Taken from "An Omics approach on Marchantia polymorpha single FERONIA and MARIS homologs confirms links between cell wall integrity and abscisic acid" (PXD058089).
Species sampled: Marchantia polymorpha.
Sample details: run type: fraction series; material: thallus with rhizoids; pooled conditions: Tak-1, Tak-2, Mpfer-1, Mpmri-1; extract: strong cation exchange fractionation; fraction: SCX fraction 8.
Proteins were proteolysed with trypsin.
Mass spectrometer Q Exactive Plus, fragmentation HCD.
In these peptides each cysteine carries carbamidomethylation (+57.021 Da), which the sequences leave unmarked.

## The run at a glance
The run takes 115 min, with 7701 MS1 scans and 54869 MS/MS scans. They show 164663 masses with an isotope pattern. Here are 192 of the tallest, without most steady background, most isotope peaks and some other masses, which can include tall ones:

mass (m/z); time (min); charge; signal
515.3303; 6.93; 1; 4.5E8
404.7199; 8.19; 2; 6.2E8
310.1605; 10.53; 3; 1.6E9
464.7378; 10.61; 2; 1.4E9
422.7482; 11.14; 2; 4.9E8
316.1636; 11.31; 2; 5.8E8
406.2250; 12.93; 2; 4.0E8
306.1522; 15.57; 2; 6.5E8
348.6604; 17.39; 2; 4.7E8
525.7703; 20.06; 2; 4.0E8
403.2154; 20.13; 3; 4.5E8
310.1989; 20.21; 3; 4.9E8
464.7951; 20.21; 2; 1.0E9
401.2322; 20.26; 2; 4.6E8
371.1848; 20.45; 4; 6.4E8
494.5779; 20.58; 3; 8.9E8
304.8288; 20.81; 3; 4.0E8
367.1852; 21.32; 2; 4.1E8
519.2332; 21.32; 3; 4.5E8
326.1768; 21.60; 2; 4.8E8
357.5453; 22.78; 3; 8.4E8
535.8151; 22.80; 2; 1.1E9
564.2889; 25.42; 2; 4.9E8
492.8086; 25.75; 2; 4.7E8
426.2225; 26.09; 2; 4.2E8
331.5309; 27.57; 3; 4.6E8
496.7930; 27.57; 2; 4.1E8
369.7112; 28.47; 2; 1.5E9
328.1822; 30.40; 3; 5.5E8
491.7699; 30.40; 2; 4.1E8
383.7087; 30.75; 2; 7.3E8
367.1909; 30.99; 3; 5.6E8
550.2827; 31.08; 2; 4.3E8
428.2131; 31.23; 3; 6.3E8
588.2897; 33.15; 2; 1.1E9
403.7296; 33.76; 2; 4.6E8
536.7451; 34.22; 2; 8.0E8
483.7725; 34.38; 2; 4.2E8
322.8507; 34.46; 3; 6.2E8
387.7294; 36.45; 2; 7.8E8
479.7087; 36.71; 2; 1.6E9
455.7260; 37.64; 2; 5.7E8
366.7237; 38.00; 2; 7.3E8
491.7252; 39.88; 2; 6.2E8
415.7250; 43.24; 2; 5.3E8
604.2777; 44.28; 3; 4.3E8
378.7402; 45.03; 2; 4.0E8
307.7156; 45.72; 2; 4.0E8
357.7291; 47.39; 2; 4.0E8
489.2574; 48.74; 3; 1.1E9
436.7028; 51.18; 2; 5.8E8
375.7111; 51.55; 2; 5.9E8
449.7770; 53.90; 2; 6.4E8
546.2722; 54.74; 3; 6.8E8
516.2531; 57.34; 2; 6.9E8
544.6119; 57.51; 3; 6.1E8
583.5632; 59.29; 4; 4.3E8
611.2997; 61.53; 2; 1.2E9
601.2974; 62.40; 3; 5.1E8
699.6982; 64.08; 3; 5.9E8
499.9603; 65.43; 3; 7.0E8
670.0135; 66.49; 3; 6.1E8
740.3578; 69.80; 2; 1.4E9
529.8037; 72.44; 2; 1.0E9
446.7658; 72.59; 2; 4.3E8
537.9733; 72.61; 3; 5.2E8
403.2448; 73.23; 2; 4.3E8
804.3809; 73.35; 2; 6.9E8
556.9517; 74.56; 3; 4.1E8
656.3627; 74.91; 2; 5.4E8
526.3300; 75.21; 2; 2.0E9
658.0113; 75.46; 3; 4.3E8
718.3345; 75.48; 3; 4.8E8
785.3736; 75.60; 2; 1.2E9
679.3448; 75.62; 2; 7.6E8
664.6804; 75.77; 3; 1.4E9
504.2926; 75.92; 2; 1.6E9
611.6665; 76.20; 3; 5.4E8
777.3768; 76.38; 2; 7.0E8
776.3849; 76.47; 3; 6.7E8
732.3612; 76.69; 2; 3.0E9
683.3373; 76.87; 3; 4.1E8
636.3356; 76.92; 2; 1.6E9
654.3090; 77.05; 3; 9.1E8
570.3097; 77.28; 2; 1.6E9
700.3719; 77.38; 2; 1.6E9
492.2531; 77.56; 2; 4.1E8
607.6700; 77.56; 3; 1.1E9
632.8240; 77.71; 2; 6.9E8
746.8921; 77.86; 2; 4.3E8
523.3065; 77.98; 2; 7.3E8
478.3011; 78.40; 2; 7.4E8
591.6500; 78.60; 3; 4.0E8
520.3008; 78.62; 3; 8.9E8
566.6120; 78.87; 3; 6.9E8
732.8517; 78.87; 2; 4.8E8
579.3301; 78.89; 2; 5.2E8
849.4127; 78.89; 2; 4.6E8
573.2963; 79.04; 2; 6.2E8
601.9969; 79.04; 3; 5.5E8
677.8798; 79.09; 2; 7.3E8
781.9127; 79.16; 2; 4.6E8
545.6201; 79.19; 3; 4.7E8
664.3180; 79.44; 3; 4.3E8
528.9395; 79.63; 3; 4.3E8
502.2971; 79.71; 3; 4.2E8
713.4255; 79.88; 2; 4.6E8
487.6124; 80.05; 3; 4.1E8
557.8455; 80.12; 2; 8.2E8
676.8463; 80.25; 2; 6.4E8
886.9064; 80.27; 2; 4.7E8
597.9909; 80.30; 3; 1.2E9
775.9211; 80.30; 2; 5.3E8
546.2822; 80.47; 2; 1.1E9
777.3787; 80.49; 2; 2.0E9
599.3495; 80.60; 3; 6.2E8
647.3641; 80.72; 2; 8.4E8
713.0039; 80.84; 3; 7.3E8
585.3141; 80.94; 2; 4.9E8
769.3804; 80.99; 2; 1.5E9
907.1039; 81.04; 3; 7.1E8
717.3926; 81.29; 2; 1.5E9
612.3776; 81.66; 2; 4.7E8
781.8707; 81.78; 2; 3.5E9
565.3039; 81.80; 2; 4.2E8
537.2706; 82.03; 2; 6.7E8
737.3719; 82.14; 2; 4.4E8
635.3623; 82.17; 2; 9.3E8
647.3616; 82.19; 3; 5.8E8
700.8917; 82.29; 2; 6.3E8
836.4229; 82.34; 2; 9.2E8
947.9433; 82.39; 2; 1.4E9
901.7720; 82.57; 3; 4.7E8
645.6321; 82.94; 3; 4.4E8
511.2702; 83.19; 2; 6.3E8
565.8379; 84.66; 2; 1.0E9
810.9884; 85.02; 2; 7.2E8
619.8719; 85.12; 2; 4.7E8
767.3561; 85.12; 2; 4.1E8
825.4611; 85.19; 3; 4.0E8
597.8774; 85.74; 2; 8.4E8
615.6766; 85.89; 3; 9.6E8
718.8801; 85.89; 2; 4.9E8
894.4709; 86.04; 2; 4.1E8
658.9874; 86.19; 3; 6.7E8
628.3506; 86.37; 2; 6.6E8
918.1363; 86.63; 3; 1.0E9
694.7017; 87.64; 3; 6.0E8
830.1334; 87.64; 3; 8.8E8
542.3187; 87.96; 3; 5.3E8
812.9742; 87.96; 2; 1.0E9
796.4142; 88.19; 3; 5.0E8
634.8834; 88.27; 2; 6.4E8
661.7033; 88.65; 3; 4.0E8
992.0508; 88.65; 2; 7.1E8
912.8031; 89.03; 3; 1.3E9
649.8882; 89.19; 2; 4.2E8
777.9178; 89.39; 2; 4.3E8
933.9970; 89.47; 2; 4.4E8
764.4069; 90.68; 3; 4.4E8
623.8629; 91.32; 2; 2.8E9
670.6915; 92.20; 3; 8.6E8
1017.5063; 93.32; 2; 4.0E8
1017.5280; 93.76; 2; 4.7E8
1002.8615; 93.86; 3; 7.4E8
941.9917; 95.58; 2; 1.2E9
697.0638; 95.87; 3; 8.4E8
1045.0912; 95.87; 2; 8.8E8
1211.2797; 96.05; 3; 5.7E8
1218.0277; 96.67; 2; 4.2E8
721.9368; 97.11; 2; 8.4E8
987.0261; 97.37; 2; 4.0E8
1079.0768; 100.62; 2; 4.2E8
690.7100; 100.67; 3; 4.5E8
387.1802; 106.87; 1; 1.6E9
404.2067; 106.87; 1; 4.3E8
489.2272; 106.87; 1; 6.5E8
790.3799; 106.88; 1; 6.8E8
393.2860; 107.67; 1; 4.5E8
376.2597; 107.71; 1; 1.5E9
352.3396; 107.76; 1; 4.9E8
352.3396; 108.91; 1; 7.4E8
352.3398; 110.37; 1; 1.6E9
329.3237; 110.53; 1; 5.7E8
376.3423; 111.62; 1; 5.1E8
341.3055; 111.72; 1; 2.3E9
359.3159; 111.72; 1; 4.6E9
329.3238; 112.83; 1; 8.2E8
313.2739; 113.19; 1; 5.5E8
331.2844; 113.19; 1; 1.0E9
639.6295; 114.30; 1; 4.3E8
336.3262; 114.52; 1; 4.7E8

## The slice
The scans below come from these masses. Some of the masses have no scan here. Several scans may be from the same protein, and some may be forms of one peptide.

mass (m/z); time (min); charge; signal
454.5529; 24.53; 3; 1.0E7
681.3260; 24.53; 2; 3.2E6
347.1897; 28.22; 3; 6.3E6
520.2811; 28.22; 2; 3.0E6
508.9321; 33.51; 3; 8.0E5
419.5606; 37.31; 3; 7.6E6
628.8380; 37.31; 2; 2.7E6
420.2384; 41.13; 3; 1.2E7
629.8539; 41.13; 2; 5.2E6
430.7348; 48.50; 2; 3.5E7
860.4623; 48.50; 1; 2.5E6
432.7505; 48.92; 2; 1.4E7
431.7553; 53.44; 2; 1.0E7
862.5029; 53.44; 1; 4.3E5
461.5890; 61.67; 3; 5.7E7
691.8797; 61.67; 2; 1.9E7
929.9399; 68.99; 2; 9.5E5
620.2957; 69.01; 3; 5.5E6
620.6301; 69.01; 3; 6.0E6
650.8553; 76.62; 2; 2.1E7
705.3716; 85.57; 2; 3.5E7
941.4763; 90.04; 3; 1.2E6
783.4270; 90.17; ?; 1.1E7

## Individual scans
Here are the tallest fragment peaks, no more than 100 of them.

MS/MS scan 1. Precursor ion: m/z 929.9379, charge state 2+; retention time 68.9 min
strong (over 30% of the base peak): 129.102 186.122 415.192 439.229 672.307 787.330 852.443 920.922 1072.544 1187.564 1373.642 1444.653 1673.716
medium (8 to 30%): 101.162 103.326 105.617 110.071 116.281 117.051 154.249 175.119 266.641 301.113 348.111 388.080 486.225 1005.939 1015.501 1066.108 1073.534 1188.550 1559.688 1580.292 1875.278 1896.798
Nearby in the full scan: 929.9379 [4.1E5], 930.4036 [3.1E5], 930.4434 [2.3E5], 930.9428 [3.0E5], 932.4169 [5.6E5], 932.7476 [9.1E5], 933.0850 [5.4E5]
Interpretation: GKNDAWDGYGGSVIYTR
Match confidence: 99%
Protein: VDE lipocalin domain-containing protein (AXG93_2024s1050, A0A176VKS1)
What each peak is: {"y10": 1072.54, "y12": 1373.64, "y11": 1187.56, "y8": 852.44, "b7": 787.33, "prec-H2O^2": 920.92, "b6": 672.31, "b4": 415.19, "b2": 186.12, "y3": 439.23, "b5": 486.23, "y9": 1015.50, "y14": 1559.69, "int(NDA)": 301.11, "y1": 175.12}

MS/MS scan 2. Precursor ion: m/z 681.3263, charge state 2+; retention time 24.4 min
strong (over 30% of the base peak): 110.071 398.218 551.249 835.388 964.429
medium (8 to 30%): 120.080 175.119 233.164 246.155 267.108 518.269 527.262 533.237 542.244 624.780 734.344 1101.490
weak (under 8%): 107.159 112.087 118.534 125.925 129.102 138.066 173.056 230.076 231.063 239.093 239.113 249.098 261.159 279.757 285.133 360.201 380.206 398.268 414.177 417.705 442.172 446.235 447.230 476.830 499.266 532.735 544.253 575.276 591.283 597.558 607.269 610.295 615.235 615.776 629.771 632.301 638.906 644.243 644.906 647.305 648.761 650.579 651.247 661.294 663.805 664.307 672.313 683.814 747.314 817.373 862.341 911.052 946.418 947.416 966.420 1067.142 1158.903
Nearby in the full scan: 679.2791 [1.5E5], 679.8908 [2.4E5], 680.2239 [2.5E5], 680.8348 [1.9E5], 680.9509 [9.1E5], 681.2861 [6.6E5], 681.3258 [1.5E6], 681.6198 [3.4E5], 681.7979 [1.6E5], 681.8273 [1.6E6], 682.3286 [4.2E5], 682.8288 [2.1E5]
Interpretation: LFHETSEASGGAR
Match confidence: 99%
Protein: Sec16 Sec23-binding domain-containing protein (Mp_7g09730, A0AAF6BXV6)
What each peak is: {"y11^2": 551.25, "y9": 835.39, "y10": 964.43, "Imm-H": 110.07, "b3": 398.22, "int(HE)": 267.11, "y11-H2O^2": 542.24, "y8": 734.34, "y11": 1101.49, "y1": 175.12, "y12^2": 624.78, "b4": 527.26, "y6": 518.27, "a2": 233.16, "y2": 246.16, "Imm-F": 120.08, "b3-H2O": 380.21, "prec-H2O^2": 672.31, "int(HE-CO)": 239.11, "y5": 447.23, "int(HE-H2O)": 249.10, "y7": 647.31, "int(FH)": 285.13, "int(FHE)": 414.18, "y10-NH3": 947.42, "y9-H2O": 817.37, "y10-H2O": 946.42, "b5-H2O": 610.30, "a4": 499.27, "y4": 360.20, "y12-H2O^2": 615.78, "b2": 261.16, "Imm-R-NH3": 112.09}

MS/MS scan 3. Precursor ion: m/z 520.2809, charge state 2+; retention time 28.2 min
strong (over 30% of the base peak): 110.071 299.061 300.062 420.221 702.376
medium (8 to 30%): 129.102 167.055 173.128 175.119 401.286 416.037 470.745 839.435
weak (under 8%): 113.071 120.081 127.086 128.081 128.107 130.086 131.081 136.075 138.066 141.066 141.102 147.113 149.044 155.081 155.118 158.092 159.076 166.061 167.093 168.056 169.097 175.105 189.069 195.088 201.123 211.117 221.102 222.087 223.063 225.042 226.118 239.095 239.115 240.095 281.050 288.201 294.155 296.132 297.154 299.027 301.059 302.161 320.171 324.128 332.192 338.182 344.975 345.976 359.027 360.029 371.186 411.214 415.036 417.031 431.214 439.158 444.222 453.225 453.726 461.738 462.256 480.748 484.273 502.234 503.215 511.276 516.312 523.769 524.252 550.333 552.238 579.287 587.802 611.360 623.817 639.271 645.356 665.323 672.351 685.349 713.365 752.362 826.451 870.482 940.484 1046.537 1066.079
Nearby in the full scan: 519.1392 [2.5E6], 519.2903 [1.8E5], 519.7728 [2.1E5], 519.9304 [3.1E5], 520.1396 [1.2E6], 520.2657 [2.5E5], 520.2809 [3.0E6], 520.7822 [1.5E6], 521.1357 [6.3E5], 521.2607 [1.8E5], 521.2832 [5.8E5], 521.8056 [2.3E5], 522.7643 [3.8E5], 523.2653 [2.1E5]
Interpretation: VTHGEDLIR
Match confidence: 99%
Protein: Phytase-like domain-containing protein (AXG93_3472s1090, A0A176WNN9)
What each peak is: {"y7^2": 420.22, "y6": 702.38, "Imm-H": 110.07, "y8^2": 470.75, "y7": 839.44, "y1": 175.12, "a2": 173.13, "y3": 401.29, "b3-H2O": 320.17, "int(TH)": 239.12, "int(HG)": 195.09, "b3": 338.18, "b2": 201.12, "y5": 645.36, "y4": 516.31, "prec-H2O^2": 511.28, "y8-H2O^2": 461.74, "y8": 940.48, "int(HGED)": 439.16, "y1-NH3": 158.09, "y2": 288.20, "b6": 639.27, "y7-H2O^2": 411.21, "int(TH-H2O)": 221.10, "int(TH-CO)": 211.12, "b7": 752.36, "int(HG-CO)": 167.09, "int(HGE)": 324.13, "y6-NH3": 685.35, "int(THG)": 296.13}

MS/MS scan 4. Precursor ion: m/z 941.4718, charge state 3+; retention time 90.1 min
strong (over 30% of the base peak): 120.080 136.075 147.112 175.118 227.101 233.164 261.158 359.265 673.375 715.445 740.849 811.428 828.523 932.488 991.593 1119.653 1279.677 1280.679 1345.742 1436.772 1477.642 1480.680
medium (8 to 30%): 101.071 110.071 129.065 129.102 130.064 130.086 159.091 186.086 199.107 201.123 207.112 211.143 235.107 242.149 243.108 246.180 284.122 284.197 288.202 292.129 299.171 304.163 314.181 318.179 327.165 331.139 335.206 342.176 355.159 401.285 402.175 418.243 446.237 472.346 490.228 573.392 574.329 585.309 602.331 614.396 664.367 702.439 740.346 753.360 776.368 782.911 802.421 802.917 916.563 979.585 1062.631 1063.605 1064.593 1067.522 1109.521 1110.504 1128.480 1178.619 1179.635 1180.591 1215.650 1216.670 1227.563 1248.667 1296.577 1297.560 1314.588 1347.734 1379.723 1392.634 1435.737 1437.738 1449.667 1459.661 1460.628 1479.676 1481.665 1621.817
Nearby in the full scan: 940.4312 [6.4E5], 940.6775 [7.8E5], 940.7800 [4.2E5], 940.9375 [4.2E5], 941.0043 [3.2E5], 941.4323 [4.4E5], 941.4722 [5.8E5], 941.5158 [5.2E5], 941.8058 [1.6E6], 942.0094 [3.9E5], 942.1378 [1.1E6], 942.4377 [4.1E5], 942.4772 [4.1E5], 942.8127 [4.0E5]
Interpretation: YAGASPDHTLDVSYPEGAYLTNVLLR
Match confidence: 99%
Protein: PUA domain-containing protein (AXG93_1409s1060, A0A176WIG0)
What each peak is: {"Imm-Y": 136.08, "y12": 1345.74, "y12^2": 673.38, "y8": 991.59, "y10": 1119.65, "y7": 828.52, "y6": 715.45, "y1": 175.12, "b14": 1477.64, "b13-H2O": 1296.58, "int(PEG)": 284.12, "b13": 1314.59, "int(PEGA)": 355.16, "b12": 1227.56, "b14-H2O": 1459.66, "y3": 401.29, "b11": 1128.48, "y5": 614.40, "b2": 235.11, "a14": 1449.67, "Imm-H": 110.07, "b3": 292.13, "y9": 1062.63, "y2": 288.20, "a2": 207.11, "y12-H2O^2": 664.37}
Another precursor seems to contribute: FLGQGVTDM[Oxidation]TIETILVK (2+), giving y1 147.11, y2 246.18, b2 261.16, b3 318.18, y3 359.27, b4 446.24, y4 472.35, y5 573.39, b6 602.33, y6 702.44, y8 916.56, y9 1063.61, y11 1279.68

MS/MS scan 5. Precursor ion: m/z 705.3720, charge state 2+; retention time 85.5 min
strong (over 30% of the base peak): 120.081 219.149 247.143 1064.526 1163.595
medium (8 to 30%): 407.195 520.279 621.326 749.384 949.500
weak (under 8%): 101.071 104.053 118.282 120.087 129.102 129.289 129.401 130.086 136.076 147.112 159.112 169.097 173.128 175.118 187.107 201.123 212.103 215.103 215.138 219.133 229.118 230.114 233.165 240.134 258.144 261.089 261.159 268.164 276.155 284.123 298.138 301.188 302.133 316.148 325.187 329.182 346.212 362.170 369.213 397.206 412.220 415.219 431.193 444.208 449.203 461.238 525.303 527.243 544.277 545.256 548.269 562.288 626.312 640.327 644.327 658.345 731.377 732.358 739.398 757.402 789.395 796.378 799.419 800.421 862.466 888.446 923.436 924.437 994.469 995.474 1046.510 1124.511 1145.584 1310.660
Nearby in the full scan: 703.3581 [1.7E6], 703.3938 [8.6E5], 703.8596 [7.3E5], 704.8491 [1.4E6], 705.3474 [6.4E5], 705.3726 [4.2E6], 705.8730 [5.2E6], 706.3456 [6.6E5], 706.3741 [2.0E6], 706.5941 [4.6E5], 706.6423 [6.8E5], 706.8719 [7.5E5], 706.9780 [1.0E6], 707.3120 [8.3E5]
Interpretation: VFVDSLQTLMEK
Match confidence: 99%
Protein: Sec16 Sec23-binding domain-containing protein (Mp_7g09730, A0AAF6BXV6)
What each peak is: {"a2": 219.15, "b2": 247.14, "Imm-F": 120.08, "y10": 1163.60, "y9": 1064.53, "y8": 949.50, "y5": 621.33, "y3": 407.20, "y6": 749.38, "y4": 520.28, "y7": 862.47, "y1": 147.11, "y2": 276.16, "y11": 1310.66, "y6-NH3": 732.36, "int(FVD)": 362.17, "y2-H2O": 258.14, "int(VD)": 215.10, "b3": 346.21, "int(VDS)": 302.13, "y1-H2O": 129.10, "int(VD-CO)": 187.11, "y9-H2O": 1046.51, "y1-NH3": 130.09, "y10-H2O": 1145.58, "int(VDS-H2O)": 284.12, "y6-H2O": 731.38, "int(SL)": 201.12, "int(ME)": 261.09, "int(FVDS)": 449.20, "b4": 461.24, "int(DSL)": 316.15, "int(DSLQ)": 444.21, "int(DSL-H2O)": 298.14, "int(VDSL)": 415.22, "Imm-Q": 101.07, "int(TL)": 215.14, "int(SL-CO)": 173.13, "int(SLQ)": 329.18, "int(QT)": 230.11, "b5": 548.27, "int(QT-H2O)": 212.10, "Imm-M": 104.05}

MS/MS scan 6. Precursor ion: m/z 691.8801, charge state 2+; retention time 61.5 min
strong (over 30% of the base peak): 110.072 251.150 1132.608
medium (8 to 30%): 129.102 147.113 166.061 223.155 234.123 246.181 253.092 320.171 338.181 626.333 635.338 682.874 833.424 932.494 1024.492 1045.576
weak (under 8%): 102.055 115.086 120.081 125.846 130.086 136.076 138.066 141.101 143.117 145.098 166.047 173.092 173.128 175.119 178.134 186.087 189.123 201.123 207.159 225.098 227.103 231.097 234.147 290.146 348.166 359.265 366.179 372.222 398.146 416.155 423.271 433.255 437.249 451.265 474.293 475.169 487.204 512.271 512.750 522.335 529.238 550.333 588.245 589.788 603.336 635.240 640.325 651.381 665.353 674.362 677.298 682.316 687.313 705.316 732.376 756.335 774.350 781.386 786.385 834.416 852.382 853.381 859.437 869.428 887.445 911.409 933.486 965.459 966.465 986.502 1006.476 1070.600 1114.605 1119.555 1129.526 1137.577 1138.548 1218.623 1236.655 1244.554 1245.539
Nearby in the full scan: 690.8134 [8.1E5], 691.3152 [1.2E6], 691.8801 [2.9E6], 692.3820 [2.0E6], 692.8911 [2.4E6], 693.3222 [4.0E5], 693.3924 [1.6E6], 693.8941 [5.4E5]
Interpretation: LHSLVTEEDLVK
Match confidence: 99%
Protein: Sec16 Sec23-binding domain-containing protein (Mp_7g09730, A0AAF6BXV6)
What each peak is: {"b2": 251.15, "y10": 1132.61, "Imm-H": 110.07, "y11^2": 635.34, "a2": 223.16, "b3": 338.18, "prec-H2O^2": 682.87, "y9": 1045.58, "y7": 833.42, "y1": 147.11, "y8": 932.49, "y11-H2O^2": 626.33, "y1-H2O": 129.10, "b3-H2O": 320.17, "b9": 1024.49, "y2": 246.18, "y1-NH3": 130.09, "b5": 550.33, "int(HS)": 225.10, "b4-H2O": 433.26, "y3": 359.27, "y10-H2O": 1114.61, "y4": 474.29, "b10": 1137.58, "int(TEED)": 475.17, "y6": 732.38, "b4": 451.27, "b9-H2O": 1006.48, "int(SL)": 201.12, "y5": 603.34, "int(HSLV)": 437.25, "Imm-E": 102.06, "b9^2": 512.75, "int(TE)": 231.10, "int(SL-CO)": 173.13, "int(EEDL)": 487.20, "b11": 1236.66, "b6": 651.38, "a4": 423.27}
Another precursor seems to contribute: HDYLFGSVGDDR (2+), giving y1 175.12, b2 253.09, y2 290.15, b3 416.16, b4 529.24, y7 705.32, y8 852.38

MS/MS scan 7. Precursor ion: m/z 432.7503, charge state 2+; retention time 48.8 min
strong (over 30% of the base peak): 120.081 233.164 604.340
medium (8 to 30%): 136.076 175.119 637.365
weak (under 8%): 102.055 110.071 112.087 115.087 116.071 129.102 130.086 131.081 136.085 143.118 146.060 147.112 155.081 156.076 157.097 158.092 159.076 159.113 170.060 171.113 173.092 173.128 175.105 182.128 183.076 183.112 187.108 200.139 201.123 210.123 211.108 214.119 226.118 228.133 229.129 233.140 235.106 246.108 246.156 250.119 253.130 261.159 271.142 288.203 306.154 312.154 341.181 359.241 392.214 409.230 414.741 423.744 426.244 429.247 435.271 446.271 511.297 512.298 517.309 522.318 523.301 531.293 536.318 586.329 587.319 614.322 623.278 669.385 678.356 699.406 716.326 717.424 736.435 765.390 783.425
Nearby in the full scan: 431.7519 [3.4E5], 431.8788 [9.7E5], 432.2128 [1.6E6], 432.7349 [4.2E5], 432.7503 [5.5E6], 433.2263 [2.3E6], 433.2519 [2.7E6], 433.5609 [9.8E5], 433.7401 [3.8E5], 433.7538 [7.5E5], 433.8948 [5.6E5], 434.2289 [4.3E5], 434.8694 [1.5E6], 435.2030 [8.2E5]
Interpretation: FISASLAR
Match confidence: 99%
Protein: Sec16 Sec23-binding domain-containing protein (Mp_7g09730, A0AAF6BXV6)
What each peak is: {"y6": 604.34, "a2": 233.16, "Imm-F": 120.08, "y1": 175.12, "prec-H2O^2": 423.74, "y5": 517.31, "int(IS-H2O)": 183.11, "b2": 261.16, "y7": 717.42, "y4": 446.27, "int(SA-CO)": 131.08, "y6-H2O": 586.33, "y2-NH3": 229.13, "int(SA)": 159.08, "y6-NH3": 587.32, "int(IS)": 201.12, "int(IS-CO)": 173.13, "y2": 246.16, "int(SAS)": 246.11, "y1-NH3": 158.09, "y3": 359.24, "y4-NH3": 429.25, "Imm-R-NH3": 112.09}

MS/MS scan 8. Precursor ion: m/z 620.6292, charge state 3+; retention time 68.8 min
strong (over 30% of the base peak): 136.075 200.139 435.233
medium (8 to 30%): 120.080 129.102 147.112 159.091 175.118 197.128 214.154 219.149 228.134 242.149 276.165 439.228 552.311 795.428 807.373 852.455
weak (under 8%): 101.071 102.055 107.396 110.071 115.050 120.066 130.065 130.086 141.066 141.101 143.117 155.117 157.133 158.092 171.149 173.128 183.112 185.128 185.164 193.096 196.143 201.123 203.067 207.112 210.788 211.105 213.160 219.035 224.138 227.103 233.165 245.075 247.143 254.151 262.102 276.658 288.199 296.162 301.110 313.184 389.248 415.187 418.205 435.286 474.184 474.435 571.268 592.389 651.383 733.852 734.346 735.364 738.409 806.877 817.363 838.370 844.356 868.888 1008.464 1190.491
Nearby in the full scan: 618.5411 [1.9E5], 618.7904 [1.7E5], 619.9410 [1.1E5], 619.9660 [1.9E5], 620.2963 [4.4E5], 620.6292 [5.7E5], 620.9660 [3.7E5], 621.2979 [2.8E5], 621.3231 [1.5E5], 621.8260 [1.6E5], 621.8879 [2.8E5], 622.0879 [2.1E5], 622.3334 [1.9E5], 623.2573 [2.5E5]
Interpretation: GKNDAWDGYGGSVIYTR selected as M+1
Match confidence: 99%
Protein: VDE lipocalin domain-containing protein (AXG93_2024s1050, A0A176VKS1)
What each peak is: {"Imm-Y": 136.08, "y4": 552.31, "y8": 852.46, "y1": 175.12, "y3": 439.23, "Imm-W": 159.09, "y2": 276.17, "y7": 795.43, "y5": 651.38, "y6": 738.41, "y1-NH3": 158.09, "b12-H2O": 1190.49, "b8": 844.36, "int(NDA)": 301.11, "b4": 415.19, "y4^2": 276.66}

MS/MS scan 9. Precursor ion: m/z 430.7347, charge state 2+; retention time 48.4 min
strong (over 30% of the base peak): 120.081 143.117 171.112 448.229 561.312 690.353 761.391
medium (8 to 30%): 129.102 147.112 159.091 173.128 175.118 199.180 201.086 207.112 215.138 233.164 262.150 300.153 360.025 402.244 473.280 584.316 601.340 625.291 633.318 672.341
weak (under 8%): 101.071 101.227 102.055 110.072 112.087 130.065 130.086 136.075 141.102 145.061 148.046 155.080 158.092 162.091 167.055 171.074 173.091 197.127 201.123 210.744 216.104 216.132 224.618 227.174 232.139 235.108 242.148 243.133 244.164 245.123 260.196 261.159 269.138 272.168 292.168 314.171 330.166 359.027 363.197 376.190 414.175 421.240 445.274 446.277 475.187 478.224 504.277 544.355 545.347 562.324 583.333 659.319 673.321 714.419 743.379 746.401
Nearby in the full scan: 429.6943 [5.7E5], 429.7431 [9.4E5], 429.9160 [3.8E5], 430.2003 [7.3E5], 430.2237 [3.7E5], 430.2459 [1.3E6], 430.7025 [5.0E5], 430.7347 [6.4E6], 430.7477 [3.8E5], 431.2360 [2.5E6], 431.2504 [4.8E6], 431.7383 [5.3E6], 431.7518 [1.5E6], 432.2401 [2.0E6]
Interpretation: VAEIWSR
Match confidence: 99%
Protein: Sec16 Sec23-binding domain-containing protein (Mp_7g09730, A0AAF6BXV6)
What each peak is: {"y5": 690.35, "y6": 761.39, "a2": 143.12, "b2": 171.11, "y4": 561.31, "y3": 448.23, "y1": 175.12, "y2": 262.15, "b3": 300.15, "y5-H2O": 672.34, "Imm-W": 159.09, "int(AE)": 201.09, "int(EI-CO)": 215.14, "Imm-E": 102.06, "int(EI)": 243.13, "y6-H2O": 743.38, "int(AE-CO)": 173.09, "y1-NH3": 158.09, "y2-NH3": 245.12, "Imm-R-NH3": 112.09, "int(AEI)": 314.17}
Another precursor seems to contribute: FLQAGLGR (2+), giving y2 232.14, b2 261.16, y4 402.24, y5 473.28, y6 601.34, y7 714.42

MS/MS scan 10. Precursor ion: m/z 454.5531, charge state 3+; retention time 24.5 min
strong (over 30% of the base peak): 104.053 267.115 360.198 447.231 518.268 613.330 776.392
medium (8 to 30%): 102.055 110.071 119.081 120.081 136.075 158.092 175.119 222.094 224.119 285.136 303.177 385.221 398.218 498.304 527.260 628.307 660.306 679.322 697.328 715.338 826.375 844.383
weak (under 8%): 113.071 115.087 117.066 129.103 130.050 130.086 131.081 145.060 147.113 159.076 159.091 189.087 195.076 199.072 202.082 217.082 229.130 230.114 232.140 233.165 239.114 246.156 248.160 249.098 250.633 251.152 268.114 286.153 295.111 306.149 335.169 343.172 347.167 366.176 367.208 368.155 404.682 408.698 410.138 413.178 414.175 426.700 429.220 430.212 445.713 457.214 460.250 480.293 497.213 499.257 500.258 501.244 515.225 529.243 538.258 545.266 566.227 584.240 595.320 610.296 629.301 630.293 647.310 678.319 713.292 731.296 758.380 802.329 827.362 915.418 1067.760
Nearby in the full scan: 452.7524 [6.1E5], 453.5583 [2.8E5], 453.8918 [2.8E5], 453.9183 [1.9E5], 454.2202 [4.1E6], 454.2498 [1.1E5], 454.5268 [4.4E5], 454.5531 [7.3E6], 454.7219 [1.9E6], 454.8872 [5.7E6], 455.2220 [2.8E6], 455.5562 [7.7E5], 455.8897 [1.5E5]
Same neutral mass as scan 2, in a different charge state and at about the same time. The peaks in common include scan 2's b3, b4, y1, y2, y4, y5, y6 and y7.
Interpretation: LFHETSEASGGAR
Match confidence: 99%
Protein: Sec16 Sec23-binding domain-containing protein (Mp_7g09730, A0AAF6BXV6)
What each peak is: {"y5": 447.23, "y4": 360.20, "y6": 518.27, "Imm-H": 110.07, "Imm-E": 102.06, "y3": 303.18, "y1": 175.12, "b3": 398.22, "y5^2": 224.12, "b6-H2O": 697.33, "b7": 844.38, "b4": 527.26, "b7-H2O": 826.38, "int(FH)": 285.14, "y1-NH3": 158.09, "b6": 715.34, "Imm-F": 120.08, "b5": 628.31, "b8": 915.42, "a2": 233.17, "int(SE)": 217.08, "y7-H2O": 629.30, "int(SG)": 145.06, "y6-H2O": 500.26, "int(FHE)": 414.18, "int(AS-CO)": 131.08, "int(AS)": 159.08, "int(FHET)": 515.23, "y2": 246.16, "y7": 647.31, "y5-H2O": 429.22, "y3-NH3": 286.15, "b5-H2O": 610.30, "int(SE-H2O)": 199.07, "y6-NH3": 501.24, "int(SG-CO)": 117.07, "y4-NH3": 343.17, "y2-NH3": 229.13, "int(TS)": 189.09, "y6-H2O^2": 250.63, "int(SGG)": 202.08, "int(HET)": 368.16}
Another precursor seems to contribute: MYDIHTK (2+), giving y1 147.11, y2 248.16, b2 295.11, y3 385.22, b3 410.14, y4 498.30, y5 613.33, y6 776.39

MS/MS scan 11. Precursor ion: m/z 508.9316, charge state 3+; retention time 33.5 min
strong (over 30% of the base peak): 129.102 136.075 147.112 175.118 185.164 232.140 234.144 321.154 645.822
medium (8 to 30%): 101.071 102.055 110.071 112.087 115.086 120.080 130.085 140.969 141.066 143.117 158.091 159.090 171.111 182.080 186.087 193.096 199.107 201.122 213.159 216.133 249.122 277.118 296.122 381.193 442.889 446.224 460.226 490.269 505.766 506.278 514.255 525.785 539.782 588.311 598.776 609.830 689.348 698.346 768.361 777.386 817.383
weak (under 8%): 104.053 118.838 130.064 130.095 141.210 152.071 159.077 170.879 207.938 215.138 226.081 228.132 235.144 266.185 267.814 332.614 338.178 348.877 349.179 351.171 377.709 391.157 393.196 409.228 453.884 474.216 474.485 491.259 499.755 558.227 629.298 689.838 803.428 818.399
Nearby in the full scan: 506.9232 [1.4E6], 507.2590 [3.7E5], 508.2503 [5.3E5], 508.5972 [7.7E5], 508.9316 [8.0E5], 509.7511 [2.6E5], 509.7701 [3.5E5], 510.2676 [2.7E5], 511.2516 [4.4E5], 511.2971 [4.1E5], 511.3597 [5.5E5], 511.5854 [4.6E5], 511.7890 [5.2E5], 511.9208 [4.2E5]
Interpretation: RIEDDRPPVPDSK selected as M+1
Match confidence: 99%
Protein: Phytase-like domain-containing protein (AXG93_3472s1090, A0A176WNN9)
What each peak is: {"b11^2": 645.82, "y1-H2O": 129.10, "y2": 234.14, "y1": 147.11, "b4": 514.26, "b9^2": 539.78, "y1-NH3": 130.09, "y9^2": 505.77, "y4": 446.22, "Imm-E": 102.06, "Imm-R-NH3": 112.09, "b6-NH3": 768.36, "b10^2": 588.31, "b12^2": 689.35, "b4-NH3^2": 249.12, "y2-H2O": 216.13, "y3": 349.18, "b5": 629.30, "b6^2": 393.20}

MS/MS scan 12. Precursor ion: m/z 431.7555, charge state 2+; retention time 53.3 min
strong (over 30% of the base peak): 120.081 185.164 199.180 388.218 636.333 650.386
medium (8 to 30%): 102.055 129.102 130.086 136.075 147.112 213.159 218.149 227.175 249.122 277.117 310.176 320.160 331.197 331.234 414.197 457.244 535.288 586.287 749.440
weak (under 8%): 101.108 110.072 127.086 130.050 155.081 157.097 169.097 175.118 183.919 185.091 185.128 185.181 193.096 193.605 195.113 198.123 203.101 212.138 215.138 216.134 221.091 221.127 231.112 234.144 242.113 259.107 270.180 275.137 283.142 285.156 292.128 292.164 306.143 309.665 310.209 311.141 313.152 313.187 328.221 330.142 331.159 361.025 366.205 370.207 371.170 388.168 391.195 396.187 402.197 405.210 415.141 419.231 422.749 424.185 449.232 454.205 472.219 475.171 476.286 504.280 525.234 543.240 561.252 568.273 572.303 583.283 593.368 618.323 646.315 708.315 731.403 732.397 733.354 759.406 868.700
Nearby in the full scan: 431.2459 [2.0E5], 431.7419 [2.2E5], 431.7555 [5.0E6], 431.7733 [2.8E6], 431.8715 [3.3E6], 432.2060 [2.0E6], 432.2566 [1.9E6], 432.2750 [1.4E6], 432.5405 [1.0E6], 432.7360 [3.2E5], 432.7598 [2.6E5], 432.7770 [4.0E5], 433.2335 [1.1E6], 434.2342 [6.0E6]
Interpretation: LITFGPSK
Match confidence: 99%
Protein: Sec16 Sec23-binding domain-containing protein (Mp_7g09730, A0AAF6BXV6)
What each peak is: {"a2": 199.18, "y6": 636.33, "Imm-F": 120.08, "y4": 388.22, "y1": 147.11, "y1-H2O": 129.10, "y3": 331.20, "b2": 227.18, "y5": 535.29, "y1-NH3": 130.09, "int(TF)": 249.12, "int(TF-CO)": 221.13, "int(TF-H2O)": 231.11, "y6-H2O": 618.32, "y4-H2O": 370.21, "y3-H2O": 313.19, "prec-H2O^2": 422.75, "y2": 234.14, "y2-H2O": 216.13, "y7-H2O": 731.40, "int(GPS)": 242.11, "int(GP)": 155.08, "int(IT)": 215.14, "int(GP-CO)": 127.09, "b3-H2O": 310.21, "int(TFG)": 306.14, "int(PS)": 185.09, "Imm-K": 101.11, "b3": 328.22, "int(ITFG)": 419.23, "y6-H2O^2": 309.67, "int(PS-CO)": 157.10, "y7-NH3": 732.40, "y7-H2O^2": 366.21}
Another precursor seems to contribute: KSDTEFEFYK (3+), giving y2 310.18, b3 331.16, y3 457.24, b5 561.25, y4 586.29, b6 708.32, y5 733.35

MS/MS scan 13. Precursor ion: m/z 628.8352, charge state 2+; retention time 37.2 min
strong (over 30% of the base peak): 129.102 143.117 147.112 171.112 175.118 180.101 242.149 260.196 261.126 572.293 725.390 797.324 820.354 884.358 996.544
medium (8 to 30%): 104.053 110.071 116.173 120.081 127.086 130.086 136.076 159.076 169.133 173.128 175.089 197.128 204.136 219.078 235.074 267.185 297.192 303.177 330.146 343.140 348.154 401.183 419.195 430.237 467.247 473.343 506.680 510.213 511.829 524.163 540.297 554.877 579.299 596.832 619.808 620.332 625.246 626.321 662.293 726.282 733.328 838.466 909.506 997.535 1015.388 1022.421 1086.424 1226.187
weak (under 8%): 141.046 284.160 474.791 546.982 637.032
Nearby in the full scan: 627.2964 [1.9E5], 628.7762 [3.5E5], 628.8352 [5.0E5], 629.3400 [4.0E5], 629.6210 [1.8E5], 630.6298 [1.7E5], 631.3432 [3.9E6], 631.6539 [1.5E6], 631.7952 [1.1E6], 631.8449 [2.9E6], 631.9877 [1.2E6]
Interpretation: IM[Oxidation]SAIVNHDLK
Match confidence: 99%
Protein: Sec16 Sec23-binding domain-containing protein (Mp_7g09730, A0AAF6BXV6)
What each peak is: {"y9": 996.54, "y1-H2O": 129.10, "b2": 261.13, "y6": 725.39, "y2": 260.20, "y10^2": 572.29, "y1": 147.11, "y7": 838.47, "b2-CH4SO": 197.13, "y8": 909.51, "prec-CH4SO^2": 596.83, "y10-CH4SO^2": 540.30, "y5": 626.32, "b3": 348.15, "y1-NH3": 130.09, "Imm-H": 110.07, "b4-H2O": 401.18, "b4": 419.20, "b3-H2O": 330.15, "Imm-M": 104.05, "b3-CH4SO": 284.16}
Another precursor seems to contribute: AVAMSATDGM[Oxidation]MR (2+), giving b2 171.11, y1 175.12, b3 242.15, y4 510.21, y6 726.28, y7 797.32, y8 884.36

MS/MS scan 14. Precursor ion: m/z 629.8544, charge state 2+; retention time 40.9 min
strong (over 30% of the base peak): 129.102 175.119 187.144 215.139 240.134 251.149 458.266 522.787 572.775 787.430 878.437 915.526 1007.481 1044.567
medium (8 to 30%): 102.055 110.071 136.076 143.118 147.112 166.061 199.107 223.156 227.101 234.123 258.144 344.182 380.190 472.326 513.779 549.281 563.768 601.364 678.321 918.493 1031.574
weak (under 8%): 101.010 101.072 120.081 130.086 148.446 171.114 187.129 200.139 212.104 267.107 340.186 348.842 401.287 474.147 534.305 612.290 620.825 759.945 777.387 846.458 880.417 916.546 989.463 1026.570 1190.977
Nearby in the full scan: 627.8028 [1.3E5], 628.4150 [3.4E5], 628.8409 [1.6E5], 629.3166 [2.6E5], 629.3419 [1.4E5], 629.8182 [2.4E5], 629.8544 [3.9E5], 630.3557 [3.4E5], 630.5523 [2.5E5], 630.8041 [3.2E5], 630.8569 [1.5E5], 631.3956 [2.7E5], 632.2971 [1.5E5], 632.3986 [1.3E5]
Interpretation: TIEKGEEAILR
Match confidence: 99%
Protein: VDE lipocalin domain-containing protein (AXG93_2024s1050, A0A176VKS1)
What each peak is: {"a2": 187.14, "y7": 787.43, "y9": 1044.57, "int(EK-H2O)": 240.13, "b2": 215.14, "y8^2": 458.27, "y9^2": 522.79, "y8": 915.53, "y1": 175.12, "y9-H2O^2": 513.78, "y5": 601.36, "b3": 344.18, "y4": 472.33, "Imm-E": 102.06, "int(EK)": 258.14, "y3": 401.29}

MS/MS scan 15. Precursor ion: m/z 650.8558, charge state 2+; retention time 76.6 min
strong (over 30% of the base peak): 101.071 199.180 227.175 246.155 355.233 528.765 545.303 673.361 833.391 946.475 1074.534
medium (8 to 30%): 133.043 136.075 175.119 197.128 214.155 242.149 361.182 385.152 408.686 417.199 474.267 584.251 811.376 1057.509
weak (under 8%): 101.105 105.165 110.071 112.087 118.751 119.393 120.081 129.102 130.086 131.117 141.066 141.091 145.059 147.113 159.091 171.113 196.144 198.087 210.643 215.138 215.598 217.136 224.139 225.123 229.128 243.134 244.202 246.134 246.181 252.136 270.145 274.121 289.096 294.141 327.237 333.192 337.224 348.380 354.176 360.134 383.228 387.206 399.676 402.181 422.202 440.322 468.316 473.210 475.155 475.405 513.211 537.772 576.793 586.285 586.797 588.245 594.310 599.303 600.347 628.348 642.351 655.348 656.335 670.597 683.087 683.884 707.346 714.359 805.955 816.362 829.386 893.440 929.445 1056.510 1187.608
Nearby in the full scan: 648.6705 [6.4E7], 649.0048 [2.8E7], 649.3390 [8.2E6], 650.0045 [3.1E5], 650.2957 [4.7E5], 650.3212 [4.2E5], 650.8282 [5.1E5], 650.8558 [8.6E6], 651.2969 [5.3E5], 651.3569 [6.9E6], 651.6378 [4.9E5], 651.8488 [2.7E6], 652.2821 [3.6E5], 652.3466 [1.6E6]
Interpretation: LIQLCQALDAR
Match confidence: 99%
Protein: Sec16 Sec23-binding domain-containing protein (Mp_7g09730, A0AAF6BXV6)
What each peak is: {"a2": 199.18, "y7": 833.39, "y8": 946.48, "y2": 246.16, "y9": 1074.53, "b3": 355.23, "y9-H2O^2": 528.77, "Imm-Q": 101.07, "b2": 227.18, "y6": 673.36, "y5": 545.30, "int(IQ)": 242.15, "y3": 361.18, "y9-NH3": 1057.51, "int(IQ-CO)": 214.16, "y4": 474.27, "y1": 175.12, "y7^2": 417.20, "Imm-C(cam)": 133.04, "y7-NH3^2": 408.69, "int(QLC)": 402.18, "int(CQ)": 289.10, "y9^2": 537.77, "y6-NH3": 656.34, "b4": 468.32, "y7-NH3": 816.36, "y10": 1187.61, "a4": 440.32, "int(LC)": 274.12, "y2-NH3": 229.13, "y6-H2O": 655.35, "a3": 327.24, "y10^2": 594.31, "b5": 628.35, "int(CQA)": 360.13, "b3-H2O": 337.22, "y8-NH3": 929.45, "Imm-R-NH3": 112.09}

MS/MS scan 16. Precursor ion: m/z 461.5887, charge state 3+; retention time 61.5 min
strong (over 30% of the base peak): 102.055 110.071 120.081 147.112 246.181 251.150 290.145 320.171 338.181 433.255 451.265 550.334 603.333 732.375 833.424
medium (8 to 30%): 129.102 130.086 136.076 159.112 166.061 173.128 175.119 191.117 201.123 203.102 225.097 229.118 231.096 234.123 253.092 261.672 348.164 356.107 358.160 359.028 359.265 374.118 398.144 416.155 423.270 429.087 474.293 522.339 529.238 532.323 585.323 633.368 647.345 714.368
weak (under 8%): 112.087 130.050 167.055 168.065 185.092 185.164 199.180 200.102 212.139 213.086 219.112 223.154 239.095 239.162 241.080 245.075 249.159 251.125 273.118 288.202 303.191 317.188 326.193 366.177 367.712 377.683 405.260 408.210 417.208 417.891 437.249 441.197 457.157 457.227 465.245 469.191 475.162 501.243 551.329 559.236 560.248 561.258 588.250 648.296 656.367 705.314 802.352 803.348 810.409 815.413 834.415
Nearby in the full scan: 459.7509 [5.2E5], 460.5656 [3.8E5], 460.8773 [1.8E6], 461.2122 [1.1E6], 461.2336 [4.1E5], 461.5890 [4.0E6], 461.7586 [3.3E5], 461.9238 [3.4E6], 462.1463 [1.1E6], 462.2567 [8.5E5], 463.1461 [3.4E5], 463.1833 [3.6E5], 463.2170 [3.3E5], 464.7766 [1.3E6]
The same neutral mass as scan 6, in a different charge state and at about the same time. The peaks in common include that scan's b5, y1, y2, y3, y4, y5, y6 and y7.
Interpretation: LHSLVTEEDLVK
Match confidence: 99%
Protein: Sec16 Sec23-binding domain-containing protein (Mp_7g09730, A0AAF6BXV6)
What each peak is: {"b2": 251.15, "y5": 603.33, "b4": 451.27, "Imm-H": 110.07, "y1": 147.11, "b4-H2O": 433.26, "Imm-E": 102.06, "b3": 338.18, "y6": 732.38, "y2": 246.18, "b5": 550.33, "b3-H2O": 320.17, "y7": 833.42, "y1-NH3": 130.09, "y1-H2O": 129.10, "int(TE-CO)": 203.10, "y4": 474.29, "int(EDL)": 358.16, "y3": 359.27, "int(TE)": 231.10, "int(SL)": 201.12, "y6-H2O": 714.37, "b6-H2O": 633.37, "int(HS)": 225.10, "int(DL)": 229.12, "a5": 522.34, "a4": 423.27, "int(EED)": 374.12, "b5-H2O": 532.32, "y5-H2O": 585.32, "int(EED-H2O)": 356.11, "int(SL-CO)": 173.13, "int(ED)": 245.08, "int(HSLV)": 437.25, "b6^2": 326.19, "int(TEED)": 475.16, "int(TE-H2O)": 213.09, "a2": 223.15, "y7-H2O": 815.41, "y7-H2O^2": 408.21, "int(EDLV)": 457.23, "b6-H2O^2": 317.19}
Another precursor seems to contribute: HDYLFGSVGDDR (3+), giving y1 175.12, b2 253.09, y2 290.15, b3 416.16, b4 529.24, y5 561.26, y6 648.30, y7 705.31

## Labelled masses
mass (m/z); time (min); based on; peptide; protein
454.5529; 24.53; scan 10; LFHETSEASGGAR; Sec16 Sec23-binding domain-containing protein (A0AAF6BXV6)
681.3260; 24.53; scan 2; LFHETSEASGGAR; Sec16 Sec23-binding domain-containing protein (A0AAF6BXV6)
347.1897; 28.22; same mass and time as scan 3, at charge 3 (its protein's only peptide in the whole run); VTHGEDLIR; Phytase-like domain-containing protein (A0A176WNN9) (rests on one peptide)
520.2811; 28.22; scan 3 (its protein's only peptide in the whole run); VTHGEDLIR; Phytase-like domain-containing protein (A0A176WNN9) (rests on one peptide)
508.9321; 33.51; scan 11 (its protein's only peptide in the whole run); RIEDDRPPVPDSK selected as M+1; Phytase-like domain-containing protein (A0A176WNN9) (rests on one peptide)
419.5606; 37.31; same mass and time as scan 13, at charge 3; IM[Oxidation]SAIVNHDLK; Sec16 Sec23-binding domain-containing protein (A0AAF6BXV6)
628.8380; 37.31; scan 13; IM[Oxidation]SAIVNHDLK; Sec16 Sec23-binding domain-containing protein (A0AAF6BXV6)
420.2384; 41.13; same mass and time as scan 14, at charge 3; TIEKGEEAILR; VDE lipocalin domain-containing protein (A0A176VKS1)
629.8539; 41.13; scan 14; TIEKGEEAILR; VDE lipocalin domain-containing protein (A0A176VKS1)
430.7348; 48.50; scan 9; VAEIWSR; Sec16 Sec23-binding domain-containing protein (A0AAF6BXV6)
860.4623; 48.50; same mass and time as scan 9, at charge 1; VAEIWSR; Sec16 Sec23-binding domain-containing protein (A0AAF6BXV6)
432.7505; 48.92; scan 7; FISASLAR; Sec16 Sec23-binding domain-containing protein (A0AAF6BXV6)
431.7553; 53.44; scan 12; LITFGPSK; Sec16 Sec23-binding domain-containing protein (A0AAF6BXV6)
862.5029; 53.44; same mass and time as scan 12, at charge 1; LITFGPSK; Sec16 Sec23-binding domain-containing protein (A0AAF6BXV6)
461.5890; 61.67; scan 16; LHSLVTEEDLVK; Sec16 Sec23-binding domain-containing protein (A0AAF6BXV6)
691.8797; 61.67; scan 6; LHSLVTEEDLVK; Sec16 Sec23-binding domain-containing protein (A0AAF6BXV6)
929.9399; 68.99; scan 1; GKNDAWDGYGGSVIYTR; VDE lipocalin domain-containing protein (A0A176VKS1)
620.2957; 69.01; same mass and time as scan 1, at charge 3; GKNDAWDGYGGSVIYTR; VDE lipocalin domain-containing protein (A0A176VKS1)
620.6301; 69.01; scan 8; GKNDAWDGYGGSVIYTR selected as M+1; VDE lipocalin domain-containing protein (A0A176VKS1)
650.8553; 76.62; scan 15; LIQLCQALDAR; Sec16 Sec23-binding domain-containing protein (A0AAF6BXV6)
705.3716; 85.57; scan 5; VFVDSLQTLMEK; Sec16 Sec23-binding domain-containing protein (A0AAF6BXV6)
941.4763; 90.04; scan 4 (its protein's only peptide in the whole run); YAGASPDHTLDVSYPEGAYLTNVLLR; PUA domain-containing protein (A0A176WIG0) (rests on one peptide)
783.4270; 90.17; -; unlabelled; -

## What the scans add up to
- Scans 1, 8 and 14: 2 peptides of VDE lipocalin domain-containing protein (AXG93_2024s1050, A0A176VKS1). These scans cover residues 366-382 and 428-438 of its 508 residues.
- Scans 2, 5, 6, 7, 9, 10, 12, 13, 15 and 16: 8 peptides of Sec16 Sec23-binding domain-containing protein (Mp_7g09730, A0AAF6BXV6). These scans cover residues 383-390, 405-416, 639-649, 709-715, 725-736, 748-755, 1068-1080 and 1116-1126 of its 1165 residues.
- Scans 3 and 11: 2 peptides of Phytase-like domain-containing protein (AXG93_3472s1090, A0A176WNN9). These scans cover residues 51-63 and 159-167 of its 545 residues.